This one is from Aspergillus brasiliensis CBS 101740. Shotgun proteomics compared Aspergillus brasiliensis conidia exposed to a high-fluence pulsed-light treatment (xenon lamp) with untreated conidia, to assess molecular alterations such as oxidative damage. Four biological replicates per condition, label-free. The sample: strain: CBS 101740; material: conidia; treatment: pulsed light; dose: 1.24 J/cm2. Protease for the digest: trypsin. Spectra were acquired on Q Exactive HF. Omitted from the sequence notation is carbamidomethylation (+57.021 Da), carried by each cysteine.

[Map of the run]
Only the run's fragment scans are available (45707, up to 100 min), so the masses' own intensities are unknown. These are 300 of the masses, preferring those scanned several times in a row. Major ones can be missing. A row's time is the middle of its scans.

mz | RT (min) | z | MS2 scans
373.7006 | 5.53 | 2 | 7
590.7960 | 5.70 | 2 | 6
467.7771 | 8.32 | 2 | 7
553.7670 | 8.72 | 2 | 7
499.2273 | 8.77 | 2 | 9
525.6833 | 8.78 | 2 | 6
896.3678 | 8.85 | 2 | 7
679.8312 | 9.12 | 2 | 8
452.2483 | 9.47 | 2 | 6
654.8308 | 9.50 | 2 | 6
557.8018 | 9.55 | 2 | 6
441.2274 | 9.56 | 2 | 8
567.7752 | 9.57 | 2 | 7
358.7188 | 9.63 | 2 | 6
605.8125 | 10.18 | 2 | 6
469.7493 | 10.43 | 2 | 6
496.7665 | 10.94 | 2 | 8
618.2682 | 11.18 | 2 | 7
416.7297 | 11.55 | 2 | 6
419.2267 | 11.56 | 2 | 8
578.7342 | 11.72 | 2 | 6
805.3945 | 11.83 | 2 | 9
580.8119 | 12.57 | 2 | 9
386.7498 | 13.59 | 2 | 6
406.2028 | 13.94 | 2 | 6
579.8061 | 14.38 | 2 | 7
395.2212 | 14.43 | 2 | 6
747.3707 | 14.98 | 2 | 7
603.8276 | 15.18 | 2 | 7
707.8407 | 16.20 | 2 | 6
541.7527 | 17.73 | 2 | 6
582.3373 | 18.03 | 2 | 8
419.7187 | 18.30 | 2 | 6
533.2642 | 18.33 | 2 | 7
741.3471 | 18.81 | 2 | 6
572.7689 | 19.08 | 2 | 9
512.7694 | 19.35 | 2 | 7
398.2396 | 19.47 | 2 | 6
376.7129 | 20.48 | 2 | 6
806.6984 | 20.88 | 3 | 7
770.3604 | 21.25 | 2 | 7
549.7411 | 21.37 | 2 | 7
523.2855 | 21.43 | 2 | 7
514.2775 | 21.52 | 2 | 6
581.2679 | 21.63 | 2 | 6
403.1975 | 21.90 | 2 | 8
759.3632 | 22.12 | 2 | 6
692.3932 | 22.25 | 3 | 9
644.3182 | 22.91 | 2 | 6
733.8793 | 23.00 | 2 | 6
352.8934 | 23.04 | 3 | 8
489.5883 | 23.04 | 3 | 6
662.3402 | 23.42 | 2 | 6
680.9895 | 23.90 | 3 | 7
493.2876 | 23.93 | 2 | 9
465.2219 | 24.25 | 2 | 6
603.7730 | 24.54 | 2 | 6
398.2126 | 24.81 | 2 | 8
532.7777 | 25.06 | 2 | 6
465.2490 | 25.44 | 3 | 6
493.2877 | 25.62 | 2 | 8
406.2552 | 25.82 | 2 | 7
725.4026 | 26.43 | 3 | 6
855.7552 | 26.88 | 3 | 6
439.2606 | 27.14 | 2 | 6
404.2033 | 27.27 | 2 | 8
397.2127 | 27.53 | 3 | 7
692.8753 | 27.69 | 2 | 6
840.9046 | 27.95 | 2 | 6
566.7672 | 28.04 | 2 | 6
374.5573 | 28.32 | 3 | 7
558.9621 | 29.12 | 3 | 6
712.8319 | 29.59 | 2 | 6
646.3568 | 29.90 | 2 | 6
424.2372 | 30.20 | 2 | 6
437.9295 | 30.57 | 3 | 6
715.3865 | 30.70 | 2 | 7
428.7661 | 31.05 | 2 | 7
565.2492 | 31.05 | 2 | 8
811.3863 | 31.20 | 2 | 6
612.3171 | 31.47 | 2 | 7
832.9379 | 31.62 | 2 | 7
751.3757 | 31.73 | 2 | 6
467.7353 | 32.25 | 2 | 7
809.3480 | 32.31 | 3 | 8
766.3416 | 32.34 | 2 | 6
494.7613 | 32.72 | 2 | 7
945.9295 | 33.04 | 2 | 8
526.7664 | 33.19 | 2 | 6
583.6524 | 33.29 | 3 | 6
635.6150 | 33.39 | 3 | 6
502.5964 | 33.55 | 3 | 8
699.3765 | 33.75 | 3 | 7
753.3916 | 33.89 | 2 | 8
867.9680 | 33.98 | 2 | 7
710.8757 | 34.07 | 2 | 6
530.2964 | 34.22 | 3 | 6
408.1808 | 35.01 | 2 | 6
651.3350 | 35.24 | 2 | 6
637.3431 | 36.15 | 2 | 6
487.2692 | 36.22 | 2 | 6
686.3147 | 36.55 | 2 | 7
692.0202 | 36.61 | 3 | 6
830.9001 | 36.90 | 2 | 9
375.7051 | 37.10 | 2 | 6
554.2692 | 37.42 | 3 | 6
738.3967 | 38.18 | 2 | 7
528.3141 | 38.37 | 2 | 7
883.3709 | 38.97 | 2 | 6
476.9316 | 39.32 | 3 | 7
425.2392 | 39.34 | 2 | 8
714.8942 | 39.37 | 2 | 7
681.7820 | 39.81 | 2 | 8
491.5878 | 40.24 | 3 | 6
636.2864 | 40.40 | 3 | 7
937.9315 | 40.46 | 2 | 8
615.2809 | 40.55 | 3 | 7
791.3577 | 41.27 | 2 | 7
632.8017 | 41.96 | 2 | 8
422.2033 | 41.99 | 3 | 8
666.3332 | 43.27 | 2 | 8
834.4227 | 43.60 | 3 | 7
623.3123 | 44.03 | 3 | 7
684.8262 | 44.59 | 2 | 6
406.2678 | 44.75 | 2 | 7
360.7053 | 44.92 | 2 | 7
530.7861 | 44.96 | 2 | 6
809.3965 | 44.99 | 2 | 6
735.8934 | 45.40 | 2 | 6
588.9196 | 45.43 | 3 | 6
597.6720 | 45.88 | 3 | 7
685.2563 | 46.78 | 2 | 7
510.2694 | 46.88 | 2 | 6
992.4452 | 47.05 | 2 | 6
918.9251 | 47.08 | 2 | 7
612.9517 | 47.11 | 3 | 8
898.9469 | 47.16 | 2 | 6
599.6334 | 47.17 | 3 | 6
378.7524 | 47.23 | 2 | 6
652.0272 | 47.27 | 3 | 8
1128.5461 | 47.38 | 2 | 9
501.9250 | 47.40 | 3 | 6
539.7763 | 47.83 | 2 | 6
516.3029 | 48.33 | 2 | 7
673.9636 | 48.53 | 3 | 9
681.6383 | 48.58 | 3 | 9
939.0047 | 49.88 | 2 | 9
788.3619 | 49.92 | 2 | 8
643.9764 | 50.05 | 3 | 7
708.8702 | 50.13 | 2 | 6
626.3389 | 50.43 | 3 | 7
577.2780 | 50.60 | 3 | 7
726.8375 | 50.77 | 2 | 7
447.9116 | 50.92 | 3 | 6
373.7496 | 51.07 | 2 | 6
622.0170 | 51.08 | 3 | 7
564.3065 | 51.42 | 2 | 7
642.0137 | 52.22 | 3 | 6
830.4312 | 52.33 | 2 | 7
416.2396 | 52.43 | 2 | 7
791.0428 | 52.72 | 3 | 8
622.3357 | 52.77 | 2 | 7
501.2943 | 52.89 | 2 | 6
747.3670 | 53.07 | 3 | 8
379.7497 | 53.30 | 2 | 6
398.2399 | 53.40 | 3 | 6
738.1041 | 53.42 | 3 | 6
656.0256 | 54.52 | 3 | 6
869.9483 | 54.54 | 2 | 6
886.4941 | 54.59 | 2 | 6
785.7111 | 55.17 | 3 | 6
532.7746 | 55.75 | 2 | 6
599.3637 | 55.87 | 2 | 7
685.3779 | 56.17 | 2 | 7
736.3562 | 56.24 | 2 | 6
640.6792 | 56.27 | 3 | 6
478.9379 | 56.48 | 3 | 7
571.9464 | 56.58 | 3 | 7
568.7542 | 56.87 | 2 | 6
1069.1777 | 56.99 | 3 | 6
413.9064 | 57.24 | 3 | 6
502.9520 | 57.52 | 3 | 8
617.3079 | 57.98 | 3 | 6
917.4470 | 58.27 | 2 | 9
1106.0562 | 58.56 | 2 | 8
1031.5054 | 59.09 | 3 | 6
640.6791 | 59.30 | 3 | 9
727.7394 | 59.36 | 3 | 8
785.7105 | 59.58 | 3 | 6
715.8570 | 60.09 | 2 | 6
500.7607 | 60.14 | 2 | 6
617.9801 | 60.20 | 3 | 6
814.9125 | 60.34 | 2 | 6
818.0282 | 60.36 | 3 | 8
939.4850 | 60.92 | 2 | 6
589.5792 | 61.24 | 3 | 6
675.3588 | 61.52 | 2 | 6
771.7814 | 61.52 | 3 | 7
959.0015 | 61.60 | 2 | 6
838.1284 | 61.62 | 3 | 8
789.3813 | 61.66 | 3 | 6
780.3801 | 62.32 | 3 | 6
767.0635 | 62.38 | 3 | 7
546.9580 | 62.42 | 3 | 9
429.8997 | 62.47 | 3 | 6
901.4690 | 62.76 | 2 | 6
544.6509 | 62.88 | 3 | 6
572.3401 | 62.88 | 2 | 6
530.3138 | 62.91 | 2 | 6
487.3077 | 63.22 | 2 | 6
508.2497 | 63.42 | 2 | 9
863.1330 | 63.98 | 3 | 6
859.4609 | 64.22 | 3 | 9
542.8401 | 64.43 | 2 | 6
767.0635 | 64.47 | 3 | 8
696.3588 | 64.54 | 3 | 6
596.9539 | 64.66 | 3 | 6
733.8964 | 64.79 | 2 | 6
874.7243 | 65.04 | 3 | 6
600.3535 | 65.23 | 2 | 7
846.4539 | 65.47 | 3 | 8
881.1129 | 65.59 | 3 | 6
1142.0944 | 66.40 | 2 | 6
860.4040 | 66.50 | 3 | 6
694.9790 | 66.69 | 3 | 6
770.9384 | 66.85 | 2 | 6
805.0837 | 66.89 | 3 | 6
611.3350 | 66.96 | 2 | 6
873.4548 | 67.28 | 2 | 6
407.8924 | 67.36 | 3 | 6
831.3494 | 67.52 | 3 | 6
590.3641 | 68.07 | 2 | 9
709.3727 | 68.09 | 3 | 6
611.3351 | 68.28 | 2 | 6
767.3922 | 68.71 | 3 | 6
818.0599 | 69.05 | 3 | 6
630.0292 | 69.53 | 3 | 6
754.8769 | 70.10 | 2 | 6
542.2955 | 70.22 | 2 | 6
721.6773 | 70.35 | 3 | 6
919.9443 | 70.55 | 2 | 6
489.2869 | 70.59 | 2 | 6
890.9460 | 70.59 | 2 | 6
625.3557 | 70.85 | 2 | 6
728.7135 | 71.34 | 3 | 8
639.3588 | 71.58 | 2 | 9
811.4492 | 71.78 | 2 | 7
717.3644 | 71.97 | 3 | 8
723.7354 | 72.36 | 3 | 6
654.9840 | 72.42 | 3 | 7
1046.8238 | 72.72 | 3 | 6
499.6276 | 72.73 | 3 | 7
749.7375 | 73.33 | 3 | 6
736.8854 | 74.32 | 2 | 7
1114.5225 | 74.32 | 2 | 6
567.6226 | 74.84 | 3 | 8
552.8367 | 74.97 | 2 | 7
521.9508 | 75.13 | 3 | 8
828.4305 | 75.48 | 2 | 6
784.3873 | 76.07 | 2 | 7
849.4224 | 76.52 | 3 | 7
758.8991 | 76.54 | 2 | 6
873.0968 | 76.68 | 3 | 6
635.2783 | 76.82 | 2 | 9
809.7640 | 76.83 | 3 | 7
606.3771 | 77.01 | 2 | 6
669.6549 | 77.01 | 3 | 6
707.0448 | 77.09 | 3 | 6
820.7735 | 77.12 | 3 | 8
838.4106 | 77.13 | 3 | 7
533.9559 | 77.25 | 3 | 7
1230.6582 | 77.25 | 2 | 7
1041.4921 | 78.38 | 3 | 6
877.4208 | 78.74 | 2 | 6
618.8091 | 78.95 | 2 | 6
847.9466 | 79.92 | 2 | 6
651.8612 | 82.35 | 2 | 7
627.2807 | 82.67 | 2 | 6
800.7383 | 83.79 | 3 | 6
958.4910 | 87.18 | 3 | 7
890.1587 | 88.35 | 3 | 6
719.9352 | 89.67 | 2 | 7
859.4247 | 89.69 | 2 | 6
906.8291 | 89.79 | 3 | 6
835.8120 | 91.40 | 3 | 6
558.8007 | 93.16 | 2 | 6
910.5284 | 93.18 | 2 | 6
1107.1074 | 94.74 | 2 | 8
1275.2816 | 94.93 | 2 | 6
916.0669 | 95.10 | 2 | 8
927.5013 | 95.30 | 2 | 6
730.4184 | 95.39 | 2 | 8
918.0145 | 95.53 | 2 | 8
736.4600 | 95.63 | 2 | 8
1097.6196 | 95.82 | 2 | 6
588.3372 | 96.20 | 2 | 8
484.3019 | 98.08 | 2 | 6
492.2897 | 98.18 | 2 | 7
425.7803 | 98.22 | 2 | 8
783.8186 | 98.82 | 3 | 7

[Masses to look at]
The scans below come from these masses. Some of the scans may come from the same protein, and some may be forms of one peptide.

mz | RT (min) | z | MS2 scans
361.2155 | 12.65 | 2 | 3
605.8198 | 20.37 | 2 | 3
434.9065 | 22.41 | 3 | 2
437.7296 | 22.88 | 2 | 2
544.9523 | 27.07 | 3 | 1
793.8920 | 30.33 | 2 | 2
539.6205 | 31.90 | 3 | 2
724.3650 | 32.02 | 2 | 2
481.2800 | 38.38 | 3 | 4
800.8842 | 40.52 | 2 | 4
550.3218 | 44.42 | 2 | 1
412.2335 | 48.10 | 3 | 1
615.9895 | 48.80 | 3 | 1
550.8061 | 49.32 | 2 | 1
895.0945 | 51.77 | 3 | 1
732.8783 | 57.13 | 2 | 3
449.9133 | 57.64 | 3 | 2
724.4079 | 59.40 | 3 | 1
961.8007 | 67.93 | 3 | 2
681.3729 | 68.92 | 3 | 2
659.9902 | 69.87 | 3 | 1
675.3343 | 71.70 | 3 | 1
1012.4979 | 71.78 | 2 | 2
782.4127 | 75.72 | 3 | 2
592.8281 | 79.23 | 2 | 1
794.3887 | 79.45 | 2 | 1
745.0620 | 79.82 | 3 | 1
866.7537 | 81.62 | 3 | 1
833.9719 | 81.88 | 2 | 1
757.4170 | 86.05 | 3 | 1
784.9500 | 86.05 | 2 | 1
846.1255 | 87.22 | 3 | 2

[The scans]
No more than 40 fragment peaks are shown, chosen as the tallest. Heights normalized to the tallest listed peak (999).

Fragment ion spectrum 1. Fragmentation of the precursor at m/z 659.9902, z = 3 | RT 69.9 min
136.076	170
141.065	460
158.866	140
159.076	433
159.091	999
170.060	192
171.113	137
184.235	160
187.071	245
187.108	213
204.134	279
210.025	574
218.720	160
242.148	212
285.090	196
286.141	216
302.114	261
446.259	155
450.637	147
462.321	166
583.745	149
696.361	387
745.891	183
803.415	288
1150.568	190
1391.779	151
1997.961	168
Putative peptide: GEWDVAAVAKNEFDLEGK
Confidence: 90%
Next best: none close
Protein: Formate dehydrogenase (ASPBRDRAFT_132104, A0A1L9UBY3)
Peaks accounted for: y2 = 204.134, y4 = 446.259, y10 = 1150.568, y13++ = 696.361, y14++ = 745.891, y15++ = 803.415, b2 = 187.071, y2-NH3 = 187.108, a2 = 159.076, int VA = 171.113, int VAA = 242.148, int DVA = 286.141, int WD = 302.114, Imm-W = 159.091

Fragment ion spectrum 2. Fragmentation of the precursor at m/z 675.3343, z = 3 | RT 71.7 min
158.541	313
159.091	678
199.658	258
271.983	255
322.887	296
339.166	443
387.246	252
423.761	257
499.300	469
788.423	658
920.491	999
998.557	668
Putative peptide: FSDAAGYQWPLTSTPNRL
Confidence: 60%
Next best: none close
Protein: Glucose-6-phosphate 1-dehydrogenase (ASPBRDRAFT_37954, A0A1L9UVB2), if the peptide is right
Peaks accounted for: y4 = 499.300, y7 = 788.423, y9 = 998.557, Imm-W = 159.091

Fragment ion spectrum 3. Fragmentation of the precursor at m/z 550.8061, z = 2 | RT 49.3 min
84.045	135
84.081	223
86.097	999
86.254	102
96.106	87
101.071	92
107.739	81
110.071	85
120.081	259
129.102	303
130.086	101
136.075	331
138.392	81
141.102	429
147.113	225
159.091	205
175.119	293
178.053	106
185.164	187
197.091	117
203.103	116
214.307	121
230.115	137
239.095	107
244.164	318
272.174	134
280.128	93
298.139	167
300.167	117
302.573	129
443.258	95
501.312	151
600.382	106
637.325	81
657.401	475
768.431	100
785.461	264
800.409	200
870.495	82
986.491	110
Putative peptide: (ac)-ATTQGVNVLR
Confidence: 99%
Next best: none close
Protein: ATP synthase F(0) complex subunit e, mitochondrial (ASPBRDRAFT_569139, A0A1L9UJ48)
Peaks accounted for: y1 = 175.119, y4 = 501.312, y5 = 600.382, y6 = 657.401, y7 = 785.461, y7-NH3 = 768.431, b2-H2O = 197.091, b3-H2O = 298.139, Imm-Q-NH3 = 84.045, Imm-L/I = 86.097, Imm-Q = 101.071

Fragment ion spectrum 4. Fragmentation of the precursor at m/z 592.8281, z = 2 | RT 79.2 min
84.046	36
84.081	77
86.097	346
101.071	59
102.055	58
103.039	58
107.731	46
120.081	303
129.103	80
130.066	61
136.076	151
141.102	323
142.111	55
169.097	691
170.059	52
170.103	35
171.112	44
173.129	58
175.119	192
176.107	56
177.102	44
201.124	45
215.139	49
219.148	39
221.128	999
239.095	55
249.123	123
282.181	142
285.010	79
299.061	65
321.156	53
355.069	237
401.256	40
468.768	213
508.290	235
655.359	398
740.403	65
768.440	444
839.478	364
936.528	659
Putative peptide: TFPALFGLYR
Confidence: 99%
Next best: none close
Protein: Glucose-6-phosphate 1-dehydrogenase (ASPBRDRAFT_37954, A0A1L9UVB2)
Peaks accounted for: y1 = 175.119, y4 = 508.290, y5 = 655.359, y6 = 768.440, y7 = 839.478, y8 = 936.528, y8++ = 468.768, b2 = 249.123, y2-NH3 = 321.156, a2 = 221.128, int PA-CO = 141.102, int PA = 169.097, int GL = 171.112, int PAL = 282.181, Imm-L/I = 86.097, Imm-F = 120.081, Imm-Y = 136.076, int PA iso1 = 170.103

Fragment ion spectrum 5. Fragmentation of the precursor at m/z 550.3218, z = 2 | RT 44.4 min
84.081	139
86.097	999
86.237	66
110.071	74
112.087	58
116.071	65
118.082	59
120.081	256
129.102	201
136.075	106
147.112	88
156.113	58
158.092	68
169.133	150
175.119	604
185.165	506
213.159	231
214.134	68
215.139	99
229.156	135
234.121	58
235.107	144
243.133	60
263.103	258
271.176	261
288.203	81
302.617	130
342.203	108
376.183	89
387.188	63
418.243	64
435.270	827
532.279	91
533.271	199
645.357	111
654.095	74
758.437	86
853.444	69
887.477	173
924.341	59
Putative peptide: VLEILQQEK
Confidence: 99%
Next best: none close
Protein: Structural maintenance of chromosomes protein (ASPBRDRAFT_51932, A0A1L9UXG0)
Peaks accounted for: y1 = 147.112, y5 = 645.357, y6 = 758.437, y7 = 887.477, b2 = 213.159, b3 = 342.203, y1-H2O = 129.102, y3-NH3 = 387.188, a2 = 185.165, Imm-K-NH3 = 84.081, Imm-L/I = 86.097

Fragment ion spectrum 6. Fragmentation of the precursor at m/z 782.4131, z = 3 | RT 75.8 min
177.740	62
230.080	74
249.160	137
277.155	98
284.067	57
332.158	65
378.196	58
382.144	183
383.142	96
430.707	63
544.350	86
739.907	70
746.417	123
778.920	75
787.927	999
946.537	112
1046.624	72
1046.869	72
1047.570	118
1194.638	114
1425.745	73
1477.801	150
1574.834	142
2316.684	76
Putative peptide: IYYM(ox)ALPPSVFTTVSDQLKR
Confidence: 90%
Next best: none close
Protein: Glucose-6-phosphate 1-dehydrogenase (ASPBRDRAFT_37954, A0A1L9UVB2)
Peaks accounted for: y4 = 544.350, y6 = 746.417, y8 = 946.537, y9 = 1047.570, y10 = 1194.638, y13 = 1477.801, y14 = 1574.834, y14++ = 787.927, b2 = 277.155, y14-H2O++ = 778.920, a2 = 249.160, int YM(ox)A = 382.144

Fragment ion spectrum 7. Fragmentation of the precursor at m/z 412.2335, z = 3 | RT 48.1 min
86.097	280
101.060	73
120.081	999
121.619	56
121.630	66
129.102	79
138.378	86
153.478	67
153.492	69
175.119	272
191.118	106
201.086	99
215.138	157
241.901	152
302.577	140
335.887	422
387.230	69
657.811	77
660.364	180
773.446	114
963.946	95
Putative peptide: no peptide assigned

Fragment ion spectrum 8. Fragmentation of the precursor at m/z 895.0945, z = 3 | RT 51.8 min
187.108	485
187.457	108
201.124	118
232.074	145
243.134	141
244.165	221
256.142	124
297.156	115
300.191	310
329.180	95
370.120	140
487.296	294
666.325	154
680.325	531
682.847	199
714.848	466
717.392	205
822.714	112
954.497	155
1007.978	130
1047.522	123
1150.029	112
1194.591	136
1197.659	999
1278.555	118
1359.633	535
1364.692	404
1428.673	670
Putative peptide: TVQGPWGGGNAMVPHM(ox)SGTSIDAQIR
Confidence: 90%
Next best: none close
Protein: Formate dehydrogenase (ASPBRDRAFT_132104, A0A1L9UBY3)
Peaks accounted for: y4 = 487.296, y10 = 1047.522, y11 = 1194.591, y12++ = 666.325, y13 = 1428.673, y13++ = 714.848, y20++ = 1007.978, b2 = 201.124, b3 = 329.180, y13-CH4SO = 1364.692, y13-CH4SO++ = 682.847

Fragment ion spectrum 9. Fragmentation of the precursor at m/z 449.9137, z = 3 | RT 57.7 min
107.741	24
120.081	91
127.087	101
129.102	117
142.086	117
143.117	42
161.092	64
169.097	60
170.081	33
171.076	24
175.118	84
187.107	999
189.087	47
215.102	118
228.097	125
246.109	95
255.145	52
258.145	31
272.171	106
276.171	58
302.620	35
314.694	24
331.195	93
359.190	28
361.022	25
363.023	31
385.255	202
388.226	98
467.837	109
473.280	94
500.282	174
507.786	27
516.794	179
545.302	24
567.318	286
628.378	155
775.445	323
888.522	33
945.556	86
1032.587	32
Putative peptide: DVTSGIFKDIPR
Confidence: 99%
Next best: none close
Protein: Glucose-6-phosphate 1-dehydrogenase (ASPBRDRAFT_37954, A0A1L9UVB2)
Peaks accounted for: y1 = 175.118, y2 = 272.171, y3 = 385.255, y4 = 500.282, y5 = 628.378, y5++ = 314.694, y6 = 775.445, y6++ = 388.226, y7 = 888.522, y8 = 945.556, y8++ = 473.280, y9 = 1032.587, y9++ = 516.794, y10++ = 567.318, b2 = 215.102, y2-NH3 = 255.145, y9-H2O++ = 507.786, a2 = 187.107, int TS-CO = 161.092, int TS-H2O = 171.076, int TS = 189.087, int TSG-H2O = 228.097, int TSG = 246.109, int SGI = 258.145, int FK = 276.171, int TSGI = 359.190, Imm-F = 120.081

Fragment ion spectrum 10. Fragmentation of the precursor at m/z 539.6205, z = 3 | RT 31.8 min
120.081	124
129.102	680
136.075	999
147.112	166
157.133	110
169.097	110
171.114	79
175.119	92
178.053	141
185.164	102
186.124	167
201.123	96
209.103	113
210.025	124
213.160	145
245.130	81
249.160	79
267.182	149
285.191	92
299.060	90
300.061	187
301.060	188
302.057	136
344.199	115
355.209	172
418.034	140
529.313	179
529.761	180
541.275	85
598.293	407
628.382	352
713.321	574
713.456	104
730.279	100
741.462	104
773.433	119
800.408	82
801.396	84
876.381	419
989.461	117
Putative peptide: GKVLMVLYDGGEHAK
Confidence: 99%
Next best: none close
Protein: Formate dehydrogenase (ASPBRDRAFT_132104, A0A1L9UBY3)
Peaks accounted for: y1 = 147.112, y3 = 355.209, y5 = 541.275, y6 = 598.293, y7 = 713.321, y8 = 876.381, y9 = 989.461, b2 = 186.124, b3 = 285.191, b5 = 529.313, b6 = 628.382, b7 = 741.462, y1-H2O = 129.102, y2-NH3 = 201.123, b2-NH3 = 169.097, b3-H2O = 267.182, int VL-CO = 185.164, int HA = 209.103, int VL = 213.160, int LM = 245.130, int VLM = 344.199, Imm-Y = 136.075

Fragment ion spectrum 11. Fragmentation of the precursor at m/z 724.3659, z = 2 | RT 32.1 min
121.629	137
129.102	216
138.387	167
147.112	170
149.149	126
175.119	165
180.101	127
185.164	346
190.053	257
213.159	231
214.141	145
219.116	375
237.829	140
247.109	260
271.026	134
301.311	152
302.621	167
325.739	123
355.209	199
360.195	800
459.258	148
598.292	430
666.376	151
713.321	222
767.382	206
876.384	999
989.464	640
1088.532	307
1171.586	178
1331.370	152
Against scan 10, this peptide measures about 169.12 Da lighter. Shared peaks include scan 10's y1, y3, y6, y7, y8 and y9. Shifted by that mass: that scan's b5 to 360.195 (b3 here), b6 to 459.258 (b4 here).
Putative peptide: VLM(ox)VLYDGGEHAK
Confidence: 99%
Next best: none close
Protein: Formate dehydrogenase (ASPBRDRAFT_132104, A0A1L9UBY3)
Peaks accounted for: y1 = 147.112, y3 = 355.209, y6 = 598.292, y7 = 713.321, y8 = 876.384, y9 = 989.464, y10 = 1088.532, b2 = 213.159, b3 = 360.195, b4 = 459.258, y1-H2O = 129.102, a2 = 185.164, int M(ox)V-CO = 219.116, int M(ox)V = 247.109

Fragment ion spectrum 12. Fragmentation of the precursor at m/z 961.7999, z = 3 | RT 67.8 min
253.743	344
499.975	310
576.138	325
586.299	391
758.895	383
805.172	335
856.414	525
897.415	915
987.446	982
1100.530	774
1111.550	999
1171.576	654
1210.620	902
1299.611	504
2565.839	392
Putative peptide: RVDNLEEMLAQCDVVTINCPLHEK
Confidence: 90%
Next best: none close
Protein: Formate dehydrogenase (ASPBRDRAFT_132104, A0A1L9UBY3)
Peaks accounted for: y7 = 897.415, y9 = 1111.550, y10 = 1210.620, b7 = 856.414, b8 = 987.446, b9 = 1100.530, b10 = 1171.576, b10++ = 586.299, b11 = 1299.611

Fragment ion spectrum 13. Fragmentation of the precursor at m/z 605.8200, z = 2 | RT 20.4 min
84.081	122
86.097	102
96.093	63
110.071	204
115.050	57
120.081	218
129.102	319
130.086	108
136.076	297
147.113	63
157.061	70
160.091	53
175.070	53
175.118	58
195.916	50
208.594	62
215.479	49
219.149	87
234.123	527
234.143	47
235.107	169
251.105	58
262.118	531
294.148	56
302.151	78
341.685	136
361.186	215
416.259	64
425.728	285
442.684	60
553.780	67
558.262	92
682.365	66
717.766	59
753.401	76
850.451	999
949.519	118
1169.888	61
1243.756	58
Putative peptide: NFVPAHEQIR
Confidence: 99%
Next best: none close
Protein: Formate dehydrogenase (ASPBRDRAFT_132104, A0A1L9UBY3)
Peaks accounted for: y1 = 175.118, y3 = 416.259, y5 = 682.365, y5++ = 341.685, y6 = 753.401, y7 = 850.451, y7++ = 425.728, y8 = 949.519, b2 = 262.118, b3 = 361.186, a2 = 234.123, Imm-L/I = 86.097, Imm-H = 110.071, Imm-F = 120.081

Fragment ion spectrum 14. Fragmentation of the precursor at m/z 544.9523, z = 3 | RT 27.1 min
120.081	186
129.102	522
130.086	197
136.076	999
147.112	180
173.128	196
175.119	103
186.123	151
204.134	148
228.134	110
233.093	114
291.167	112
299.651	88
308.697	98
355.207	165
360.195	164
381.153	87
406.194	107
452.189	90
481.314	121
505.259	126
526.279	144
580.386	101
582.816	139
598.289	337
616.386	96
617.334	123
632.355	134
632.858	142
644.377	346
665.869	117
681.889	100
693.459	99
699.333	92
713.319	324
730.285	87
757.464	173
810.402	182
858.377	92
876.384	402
Against scan 10, the neutral mass is about 16.00 Da heavier. Recurring here: that scan's b2, y1, y3, y6, y7 and y8. Moved by the same mass: that scan's b6 to 644.377, b7 to 757.464.
Putative peptide: GKVLM(ox)VLYDGGEHAK
Confidence: 99%
Next best: none close
Protein: Formate dehydrogenase (ASPBRDRAFT_132104, A0A1L9UBY3)
Peaks accounted for: y1 = 147.112, y3 = 355.207, y6 = 598.289, y6++ = 299.651, y7 = 713.319, y8 = 876.384, b2 = 186.123, b6 = 644.377, b7 = 757.464, y1-H2O = 129.102, y1-NH3 = 130.086, y8-H2O = 858.377, b5-CH4SO = 481.314, b7-CH4SO = 693.459, a6 = 616.386, int VLM(ox) = 360.195, int GGEH = 381.153, Imm-Y = 136.076

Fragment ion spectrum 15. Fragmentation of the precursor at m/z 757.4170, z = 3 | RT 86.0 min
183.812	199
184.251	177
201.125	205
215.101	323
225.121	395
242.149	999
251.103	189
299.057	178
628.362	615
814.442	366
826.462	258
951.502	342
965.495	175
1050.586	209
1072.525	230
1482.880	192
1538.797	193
Putative peptide: LQVDYIDLFLVHWPIAAEK
Confidence: 90%
Next best: none close
Protein: D-xylose reductase [NAD(P)H] (ASPBRDRAFT_40027, A0A1L9USV6)
Peaks accounted for: y6 = 628.362, y7 = 814.442, y8 = 951.502, y14++ = 826.462, y16++ = 965.495, b2 = 242.149, b2-NH3 = 225.121, int VD = 215.101

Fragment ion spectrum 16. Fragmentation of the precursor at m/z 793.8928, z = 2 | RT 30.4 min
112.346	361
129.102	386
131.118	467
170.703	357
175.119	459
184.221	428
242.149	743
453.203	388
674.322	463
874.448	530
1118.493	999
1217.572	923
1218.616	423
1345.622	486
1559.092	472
Putative peptide: LQQVDESIDQANAR
Confidence: 90%
Next best: none close
Protein: Structural maintenance of chromosomes protein (ASPBRDRAFT_51932, A0A1L9UXG0)
Peaks accounted for: y1 = 175.119, y6 = 674.322, y8 = 874.448, y10 = 1118.493, y11 = 1217.572, y12 = 1345.622, b2 = 242.149

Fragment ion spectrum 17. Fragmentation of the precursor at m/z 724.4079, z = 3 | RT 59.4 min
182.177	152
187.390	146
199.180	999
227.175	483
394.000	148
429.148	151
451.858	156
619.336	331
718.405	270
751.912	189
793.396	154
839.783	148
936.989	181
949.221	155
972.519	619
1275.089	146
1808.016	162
Putative peptide: LIAELEGKDIQELVAEGSKK as its M+1 isotope
Confidence: 60%
Next best: none close
Protein: 60S acidic ribosomal protein P2 (ASPBRDRAFT_43225, A0A1L9UJI5), if the peptide is right
Peaks accounted for: y6 = 619.336, y7 = 718.405, y17++ = 936.989, y18++ = 972.519, b2 = 227.175, a2 = 199.180

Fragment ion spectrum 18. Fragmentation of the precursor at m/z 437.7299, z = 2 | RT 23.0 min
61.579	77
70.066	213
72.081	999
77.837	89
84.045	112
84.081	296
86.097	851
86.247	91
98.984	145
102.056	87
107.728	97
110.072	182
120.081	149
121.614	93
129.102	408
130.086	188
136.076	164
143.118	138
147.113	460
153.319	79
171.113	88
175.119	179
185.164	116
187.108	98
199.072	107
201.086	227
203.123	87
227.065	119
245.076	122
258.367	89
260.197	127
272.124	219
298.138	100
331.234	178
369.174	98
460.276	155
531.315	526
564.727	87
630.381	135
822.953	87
Putative peptide: EDVAEAIK
Confidence: 99%
Next best: none close
Protein: Formate dehydrogenase (ASPBRDRAFT_132104, A0A1L9UBY3)
Peaks accounted for: y1 = 147.113, y2 = 260.197, y3 = 331.234, y4 = 460.276, y5 = 531.315, y6 = 630.381, b2 = 245.076, y1-H2O = 129.102, y1-NH3 = 130.086, b2-H2O = 227.065, a1 = 102.056, int VA-CO = 143.118, int VA = 171.113, int AE = 201.086, int AEA = 272.124, Imm-V = 72.081, Imm-E-H2O = 84.045, Imm-K-NH3 = 84.081, Imm-L/I = 86.097

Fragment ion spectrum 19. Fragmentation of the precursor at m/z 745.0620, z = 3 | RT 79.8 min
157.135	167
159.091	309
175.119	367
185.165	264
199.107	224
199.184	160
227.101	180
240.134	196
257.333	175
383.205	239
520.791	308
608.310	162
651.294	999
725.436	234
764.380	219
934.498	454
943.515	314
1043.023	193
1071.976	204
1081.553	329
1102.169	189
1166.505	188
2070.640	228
Putative peptide: TLKPWVPEEAFGLLPDYEK as its M+1 isotope
Confidence: 90%
Next best: none close
Protein: Histone acetyltransferase type B catalytic subunit (ASPBRDRAFT_406124, A0A1L9UXG9)
Peaks accounted for: y5 = 651.294, y6 = 764.380, y8 = 934.498, y9 = 1081.553, b6 = 725.436, int PE-CO = 199.107, int PE = 227.101, int PWV = 383.205, Imm-W = 159.091

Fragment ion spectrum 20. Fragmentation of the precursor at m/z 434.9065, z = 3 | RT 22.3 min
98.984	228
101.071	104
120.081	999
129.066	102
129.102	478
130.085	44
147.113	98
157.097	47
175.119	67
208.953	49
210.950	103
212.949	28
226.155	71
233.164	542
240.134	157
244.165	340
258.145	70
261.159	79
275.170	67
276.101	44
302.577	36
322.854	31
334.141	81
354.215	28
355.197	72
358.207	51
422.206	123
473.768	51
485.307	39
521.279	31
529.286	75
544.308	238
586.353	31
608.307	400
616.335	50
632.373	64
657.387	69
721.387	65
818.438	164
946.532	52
Putative peptide: AGVEKGEFLQPK
Confidence: 99%
Next best: none close
Protein: Histone H1 (ASPBRDRAFT_37544, A0A1L9V334)
Peaks accounted for: y1 = 147.113, y2 = 244.165, y4 = 485.307, y5 = 632.373, y7 = 818.438, y8 = 946.532, y8++ = 473.768, y11++ = 616.335, b2 = 129.066, y1-H2O = 129.102, y1-NH3 = 130.085, y2-H2O = 226.155, y3-H2O = 354.215, y3-NH3 = 355.197, y9-H2O++ = 529.286, a2 = 101.071, int GV = 157.097, int FL-CO = 233.164, int EK-H2O = 240.134, int EK = 258.145, int FL = 261.159, int GEF = 334.141, Imm-F = 120.081

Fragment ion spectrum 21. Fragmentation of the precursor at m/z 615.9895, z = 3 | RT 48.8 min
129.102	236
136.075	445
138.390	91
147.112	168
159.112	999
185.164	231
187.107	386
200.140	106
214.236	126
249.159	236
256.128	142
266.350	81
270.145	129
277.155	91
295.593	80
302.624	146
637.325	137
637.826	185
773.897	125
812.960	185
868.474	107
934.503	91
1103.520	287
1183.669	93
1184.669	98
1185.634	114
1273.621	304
Putative peptide: SVLSSVGIDADEERLQK
Confidence: 90%
Next best: none close
Protein: 60S acidic ribosomal protein P2 (ASPBRDRAFT_43225, A0A1L9UJI5)
Peaks accounted for: y1 = 147.112, y9 = 1103.520, y11 = 1273.621, y11++ = 637.325, y14++ = 773.897, b2 = 187.107, y1-H2O = 129.102, a2 = 159.112, y11++ iso1 = 637.826

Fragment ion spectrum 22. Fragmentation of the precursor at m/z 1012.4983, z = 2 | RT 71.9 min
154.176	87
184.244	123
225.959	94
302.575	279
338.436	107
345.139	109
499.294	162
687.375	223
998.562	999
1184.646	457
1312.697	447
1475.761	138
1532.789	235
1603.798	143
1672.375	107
Putative peptide: FSDAAGYQWPLTSTPNRL
Confidence: 90%
Next best: none close
Protein: Glucose-6-phosphate 1-dehydrogenase (ASPBRDRAFT_37954, A0A1L9UVB2)
Peaks accounted for: y4 = 499.294, y6 = 687.375, y9 = 998.562, y10 = 1184.646, y11 = 1312.697, y12 = 1475.761, y13 = 1532.789, y14 = 1603.798, int SDAA = 345.139

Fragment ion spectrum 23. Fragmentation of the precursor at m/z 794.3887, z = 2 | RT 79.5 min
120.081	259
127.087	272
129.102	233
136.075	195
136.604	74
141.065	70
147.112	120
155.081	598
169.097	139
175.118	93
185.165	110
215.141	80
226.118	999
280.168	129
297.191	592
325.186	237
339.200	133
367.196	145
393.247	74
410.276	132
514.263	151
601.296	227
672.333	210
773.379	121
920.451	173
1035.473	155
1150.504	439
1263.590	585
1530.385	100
Putative peptide: GPAVLDDFTASFGYK
Confidence: 99%
Next best: none close
Protein: Glucose-6-phosphate 1-dehydrogenase (ASPBRDRAFT_37954, A0A1L9UVB2)
Peaks accounted for: y1 = 147.112, y3 = 367.196, y4 = 514.263, y5 = 601.296, y6 = 672.333, y7 = 773.379, y8 = 920.451, y9 = 1035.473, y10 = 1150.504, y11 = 1263.590, b2 = 155.081, b3 = 226.118, b4 = 325.186, y1-H2O = 129.102, a2 = 127.087, a4 = 297.191, int PA = 169.097, Imm-F = 120.081, Imm-Y = 136.075

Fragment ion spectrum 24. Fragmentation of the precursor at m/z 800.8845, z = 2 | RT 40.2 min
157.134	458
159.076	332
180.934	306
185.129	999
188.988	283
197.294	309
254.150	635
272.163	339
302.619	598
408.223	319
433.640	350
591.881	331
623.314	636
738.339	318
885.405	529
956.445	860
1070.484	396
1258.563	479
Putative peptide: IASASTNAFDSQFNK
Confidence: 99%
Next best: none close
Protein: Histone H1 (ASPBRDRAFT_37544, A0A1L9V334)
Peaks accounted for: y3 = 408.223, y5 = 623.314, y6 = 738.339, y7 = 885.405, y8 = 956.445, y9 = 1070.484, y11 = 1258.563, b2 = 185.129, b3 = 272.163, b3-H2O = 254.150, a2 = 157.134, int AS = 159.076

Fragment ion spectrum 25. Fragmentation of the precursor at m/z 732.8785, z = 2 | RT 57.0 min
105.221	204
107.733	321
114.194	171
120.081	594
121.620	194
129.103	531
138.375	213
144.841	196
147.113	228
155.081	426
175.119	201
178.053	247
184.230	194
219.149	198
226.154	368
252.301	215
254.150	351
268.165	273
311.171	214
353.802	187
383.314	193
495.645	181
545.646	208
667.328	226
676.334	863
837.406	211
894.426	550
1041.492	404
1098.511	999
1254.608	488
Putative peptide: IPGVGFGTFANEGAK
Confidence: 99%
Next best: none close
Protein: D-xylose reductase [NAD(P)H] (ASPBRDRAFT_40027, A0A1L9USV6)
Peaks accounted for: y1 = 147.113, y8 = 837.406, y9 = 894.426, y10 = 1041.492, y11 = 1098.511, y13 = 1254.608, y14++ = 676.334, b3 = 268.165, y1-H2O = 129.103, y14-H2O++ = 667.328, int PG = 155.081, int PGV = 254.150, int PGVG = 311.171, Imm-F = 120.081

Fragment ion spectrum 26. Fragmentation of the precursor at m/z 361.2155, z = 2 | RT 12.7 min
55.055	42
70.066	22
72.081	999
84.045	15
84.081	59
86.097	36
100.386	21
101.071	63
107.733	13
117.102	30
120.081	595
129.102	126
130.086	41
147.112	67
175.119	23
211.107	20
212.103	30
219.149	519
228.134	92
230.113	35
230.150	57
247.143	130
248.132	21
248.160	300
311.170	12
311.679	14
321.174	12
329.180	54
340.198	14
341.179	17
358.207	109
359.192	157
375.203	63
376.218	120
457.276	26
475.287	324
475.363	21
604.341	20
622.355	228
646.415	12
Putative peptide: VFLASGK
Confidence: 35%
Next best: none close
Protein: Plasma membrane ATPase (ASPBRDRAFT_75128, A0A1L9UJ99), if the peptide is right
Peaks accounted for: y1 = 147.112, y5 = 475.287, y6 = 622.355, y6++ = 311.679, b2 = 247.143, y1-H2O = 129.102, y1-NH3 = 130.086, y5-H2O = 457.276, y6-H2O = 604.341, a2 = 219.149, int LASG = 329.180, Imm-V = 72.081, Imm-K-NH3 = 84.081, Imm-L/I = 86.097, Imm-F = 120.081

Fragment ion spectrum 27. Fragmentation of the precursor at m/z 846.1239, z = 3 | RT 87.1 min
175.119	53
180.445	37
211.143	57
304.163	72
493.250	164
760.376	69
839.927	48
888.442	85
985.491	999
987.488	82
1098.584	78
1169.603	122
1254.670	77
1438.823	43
Putative peptide: ASPEDIEKLASLLAIPQN(deam)VLEER
Confidence: 70%
Next best: ASPEDIEKLASLLAIPQ(deam)NVLEER (prob. 10%)
Protein: Cyanate hydratase (cyn1, A0A1L9U5J5)
Peaks accounted for, assuming the first: y1 = 175.119, y2 = 304.163, y6 = 760.376, y7 = 888.442, y8 = 985.491, y8++ = 493.250, y9 = 1098.584, y10 = 1169.603, b12 = 1254.670, int IP = 211.143

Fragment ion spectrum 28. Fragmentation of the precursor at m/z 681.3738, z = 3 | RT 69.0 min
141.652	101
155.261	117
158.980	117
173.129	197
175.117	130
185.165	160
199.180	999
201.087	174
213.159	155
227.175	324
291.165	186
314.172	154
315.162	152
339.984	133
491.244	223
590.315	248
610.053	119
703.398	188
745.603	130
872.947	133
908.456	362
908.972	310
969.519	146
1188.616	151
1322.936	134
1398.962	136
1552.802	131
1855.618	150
Putative peptide: LIAELEGKDIQELVAEGSK
Confidence: 90%
Next best: none close
Protein: 60S acidic ribosomal protein P2 (ASPBRDRAFT_43225, A0A1L9UJI5)
Peaks accounted for: y3 = 291.165, y5 = 491.244, y6 = 590.315, y7 = 703.398, y11 = 1188.616, y16++ = 872.947, y17++ = 908.456, b2 = 227.175, b9 = 969.519, a2 = 199.180, int LV-CO = 185.165, int AE = 201.087, int LV = 213.159, int IAE = 314.172

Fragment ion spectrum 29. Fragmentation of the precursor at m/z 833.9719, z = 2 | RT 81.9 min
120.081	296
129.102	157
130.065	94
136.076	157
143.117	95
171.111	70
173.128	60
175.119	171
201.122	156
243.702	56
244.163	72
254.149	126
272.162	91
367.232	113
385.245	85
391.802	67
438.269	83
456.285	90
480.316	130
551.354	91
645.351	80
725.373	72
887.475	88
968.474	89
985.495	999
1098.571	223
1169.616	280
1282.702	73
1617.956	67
Putative peptide: LASLLAIPQN(deam)VLEER
Confidence: 80%
Next best: LASLLAIPQ(deam)NVLEER (prob. 15%)
Protein: Cyanate hydratase (cyn1, A0A1L9U5J5)
Peaks accounted for, assuming the first: y1 = 175.119, y5 = 645.351, y8 = 985.495, y9 = 1098.571, y10 = 1169.616, y11 = 1282.702, b3 = 272.162, b4 = 385.245, y8-NH3 = 968.474, b3-H2O = 254.149, b4-H2O = 367.232, b5-H2O = 480.316, b6-H2O = 551.354, a3 = 244.163, int SL-CO = 173.128, int SL = 201.122

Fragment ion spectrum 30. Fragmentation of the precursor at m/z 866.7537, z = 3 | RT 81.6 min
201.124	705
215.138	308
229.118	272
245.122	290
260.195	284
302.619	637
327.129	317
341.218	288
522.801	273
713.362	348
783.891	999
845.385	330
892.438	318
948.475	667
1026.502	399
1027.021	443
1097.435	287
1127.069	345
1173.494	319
Putative peptide: DTQNSGVITDPEDSRFDLEAFLK as its M+1 isotope
Confidence: 60%
Next best: none close
Protein: ATP synthase F(0) complex subunit e, mitochondrial (ASPBRDRAFT_569139, A0A1L9UJ48), if the peptide is right
Peaks accounted for: y2 = 260.195, y13++ = 783.891, y16++ = 948.475, y18++ = 1026.502, y20++ = 1127.069, b3-H2O = 327.129

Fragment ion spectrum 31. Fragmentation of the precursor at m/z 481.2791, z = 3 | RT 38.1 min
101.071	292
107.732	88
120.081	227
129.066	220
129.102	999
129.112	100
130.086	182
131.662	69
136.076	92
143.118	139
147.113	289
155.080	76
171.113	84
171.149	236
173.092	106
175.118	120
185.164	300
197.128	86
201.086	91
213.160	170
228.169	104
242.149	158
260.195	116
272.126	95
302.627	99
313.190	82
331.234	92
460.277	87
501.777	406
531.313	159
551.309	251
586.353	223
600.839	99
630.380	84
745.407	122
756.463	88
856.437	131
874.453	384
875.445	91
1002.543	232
Against scan 18, this peptide measures about 567.37 Da heavier. Recurring here: scan 18's y1, y2, y3, y4, y5 and y6.
Putative peptide: GAIVVKEDVAEAIK
Confidence: 99%
Next best: none close
Protein: Formate dehydrogenase (ASPBRDRAFT_132104, A0A1L9UBY3)
Peaks accounted for: y1 = 147.113, y2 = 260.195, y3 = 331.234, y4 = 460.277, y5 = 531.313, y6 = 630.380, y7 = 745.407, y8 = 874.453, y9 = 1002.543, y9++ = 501.777, y10++ = 551.309, y11++ = 600.839, b2 = 129.066, b3 = 242.149, y1-H2O = 129.102, y1-NH3 = 130.086, y8-H2O = 856.437, a2 = 101.071, int VA-CO = 143.118, int VA = 171.113, int AE-CO = 173.092, int IV-CO = 185.164, int AE = 201.086, int IV = 213.160, int VK = 228.169

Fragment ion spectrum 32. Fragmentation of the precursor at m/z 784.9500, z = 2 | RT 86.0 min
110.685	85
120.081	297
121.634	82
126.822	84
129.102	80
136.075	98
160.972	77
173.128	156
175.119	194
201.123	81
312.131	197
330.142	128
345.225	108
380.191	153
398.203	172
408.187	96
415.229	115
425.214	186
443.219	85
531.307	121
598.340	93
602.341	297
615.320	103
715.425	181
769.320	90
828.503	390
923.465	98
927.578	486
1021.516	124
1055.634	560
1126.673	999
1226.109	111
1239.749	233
Putative peptide: GGNTLAQVLIAWGLR
Confidence: 99%
Next best: none close
Protein: D-xylose reductase [NAD(P)H] (ASPBRDRAFT_40027, A0A1L9USV6)
Peaks accounted for: y1 = 175.119, y3 = 345.225, y4 = 531.307, y5 = 602.341, y6 = 715.425, y7 = 828.503, y8 = 927.578, y9 = 1055.634, y10 = 1126.673, y11 = 1239.749, b4 = 330.142, b4-H2O = 312.131, b5-H2O = 425.214

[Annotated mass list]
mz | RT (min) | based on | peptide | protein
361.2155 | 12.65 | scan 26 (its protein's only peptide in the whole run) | VFLASGK (only a guess) | Plasma membrane ATPase (A0A1L9UJ99), if the peptide is right (rests on one peptide)
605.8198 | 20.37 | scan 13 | NFVPAHEQIR | Formate dehydrogenase (A0A1L9UBY3)
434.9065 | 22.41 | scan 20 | AGVEKGEFLQPK | Histone H1 (A0A1L9V334)
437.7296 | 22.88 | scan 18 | EDVAEAIK | Formate dehydrogenase (A0A1L9UBY3)
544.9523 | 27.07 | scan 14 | GKVLM(ox)VLYDGGEHAK | Formate dehydrogenase (A0A1L9UBY3)
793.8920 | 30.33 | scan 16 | LQQVDESIDQANAR | Structural maintenance of chromosomes protein (A0A1L9UXG0)
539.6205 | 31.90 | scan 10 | GKVLMVLYDGGEHAK | Formate dehydrogenase (A0A1L9UBY3)
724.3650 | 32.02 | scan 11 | VLM(ox)VLYDGGEHAK | Formate dehydrogenase (A0A1L9UBY3)
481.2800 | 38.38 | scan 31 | GAIVVKEDVAEAIK | Formate dehydrogenase (A0A1L9UBY3)
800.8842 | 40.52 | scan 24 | IASASTNAFDSQFNK | Histone H1 (A0A1L9V334)
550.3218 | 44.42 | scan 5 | VLEILQQEK | Structural maintenance of chromosomes protein (A0A1L9UXG0)
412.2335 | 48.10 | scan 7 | unassigned | -
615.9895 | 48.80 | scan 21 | SVLSSVGIDADEERLQK | 60S acidic ribosomal protein P2 (A0A1L9UJI5)
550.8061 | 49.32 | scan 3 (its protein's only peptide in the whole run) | (ac)-ATTQGVNVLR | ATP synthase F(0) complex subunit e, mitochondrial (A0A1L9UJ48) (rests on one peptide)
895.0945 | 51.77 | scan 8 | TVQGPWGGGNAMVPHM(ox)SGTSIDAQIR | Formate dehydrogenase (A0A1L9UBY3)
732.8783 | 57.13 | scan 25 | IPGVGFGTFANEGAK | D-xylose reductase [NAD(P)H] (A0A1L9USV6)
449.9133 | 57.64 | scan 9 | DVTSGIFKDIPR | Glucose-6-phosphate 1-dehydrogenase (A0A1L9UVB2)
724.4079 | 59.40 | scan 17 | LIAELEGKDIQELVAEGSKK as its M+1 isotope (uncertain) | 60S acidic ribosomal protein P2 (A0A1L9UJI5), if the peptide is right
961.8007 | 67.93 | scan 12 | RVDNLEEMLAQCDVVTINCPLHEK | Formate dehydrogenase (A0A1L9UBY3)
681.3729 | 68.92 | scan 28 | LIAELEGKDIQELVAEGSK | 60S acidic ribosomal protein P2 (A0A1L9UJI5)
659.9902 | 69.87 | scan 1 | GEWDVAAVAKNEFDLEGK | Formate dehydrogenase (A0A1L9UBY3)
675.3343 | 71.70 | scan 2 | FSDAAGYQWPLTSTPNRL (uncertain) | Glucose-6-phosphate 1-dehydrogenase (A0A1L9UVB2), if the peptide is right
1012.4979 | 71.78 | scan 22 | FSDAAGYQWPLTSTPNRL | Glucose-6-phosphate 1-dehydrogenase (A0A1L9UVB2)
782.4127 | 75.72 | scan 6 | IYYM(ox)ALPPSVFTTVSDQLKR | Glucose-6-phosphate 1-dehydrogenase (A0A1L9UVB2)
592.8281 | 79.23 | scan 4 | TFPALFGLYR | Glucose-6-phosphate 1-dehydrogenase (A0A1L9UVB2)
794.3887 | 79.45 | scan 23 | GPAVLDDFTASFGYK | Glucose-6-phosphate 1-dehydrogenase (A0A1L9UVB2)
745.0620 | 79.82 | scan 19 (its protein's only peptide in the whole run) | TLKPWVPEEAFGLLPDYEK as its M+1 isotope | Histone acetyltransferase type B catalytic subunit (A0A1L9UXG9) (rests on one peptide)
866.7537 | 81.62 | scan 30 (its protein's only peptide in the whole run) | DTQNSGVITDPEDSRFDLEAFLK as its M+1 isotope (uncertain) | ATP synthase F(0) complex subunit e, mitochondrial (A0A1L9UJ48), if the peptide is right (rests on one peptide)
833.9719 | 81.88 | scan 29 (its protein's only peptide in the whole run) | LASLLAIPQN(deam)VLEER (site uncertain) | cyn1 (rests on one peptide)
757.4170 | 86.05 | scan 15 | LQVDYIDLFLVHWPIAAEK | D-xylose reductase [NAD(P)H] (A0A1L9USV6)
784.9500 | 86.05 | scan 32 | GGNTLAQVLIAWGLR | D-xylose reductase [NAD(P)H] (A0A1L9USV6)
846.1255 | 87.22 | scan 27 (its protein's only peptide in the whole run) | ASPEDIEKLASLLAIPQN(deam)VLEER (site uncertain) | cyn1 (rests on one peptide)

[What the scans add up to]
- Scans 1, 8, 10, 11, 12, 13, 14, 18 and 31: 8 peptides of Formate dehydrogenase (ASPBRDRAFT_132104, A0A1L9UBY3). These scans cover residues 56-70, 192-201, 203-220, 266-289, 314-327 and 352-377 of its 419 residues.
- Scans 4, 6, 9, 22 and 23: 5 peptides of Glucose-6-phosphate 1-dehydrogenase (ASPBRDRAFT_37954, A0A1L9UVB2). These scans cover residues 23-32, 114-133, 349-360 and 462-494 of its 494 residues. Scan 2 may belong here too.
- Scans 5 and 16: 2 peptides of Structural maintenance of chromosomes protein (ASPBRDRAFT_51932, A0A1L9UXG0). These scans cover residues 564-572 and 870-883 of its 1199 residues.
- Scans 15, 25 and 32: 3 peptides of D-xylose reductase [NAD(P)H] (ASPBRDRAFT_40027, A0A1L9USV6). These scans cover residues 15-29, 105-123 and 246-260 of its 325 residues.
- Scans 20 and 24: 2 peptides of Histone H1 (ASPBRDRAFT_37544, A0A1L9V334). These scans cover residues 60-74 and 78-89 of its 105 residues.
- Scans 21 and 28: 2 peptides of 60S acidic ribosomal protein P2 (ASPBRDRAFT_43225, A0A1L9UJI5). These scans cover residues 25-60 of its 109 residues. Scan 17 may belong here too.
- Scans 27 and 29: 2 peptides of Cyanate hydratase (cyn1, A0A1L9U5J5). These scans cover residues 56-78 of its 160 residues.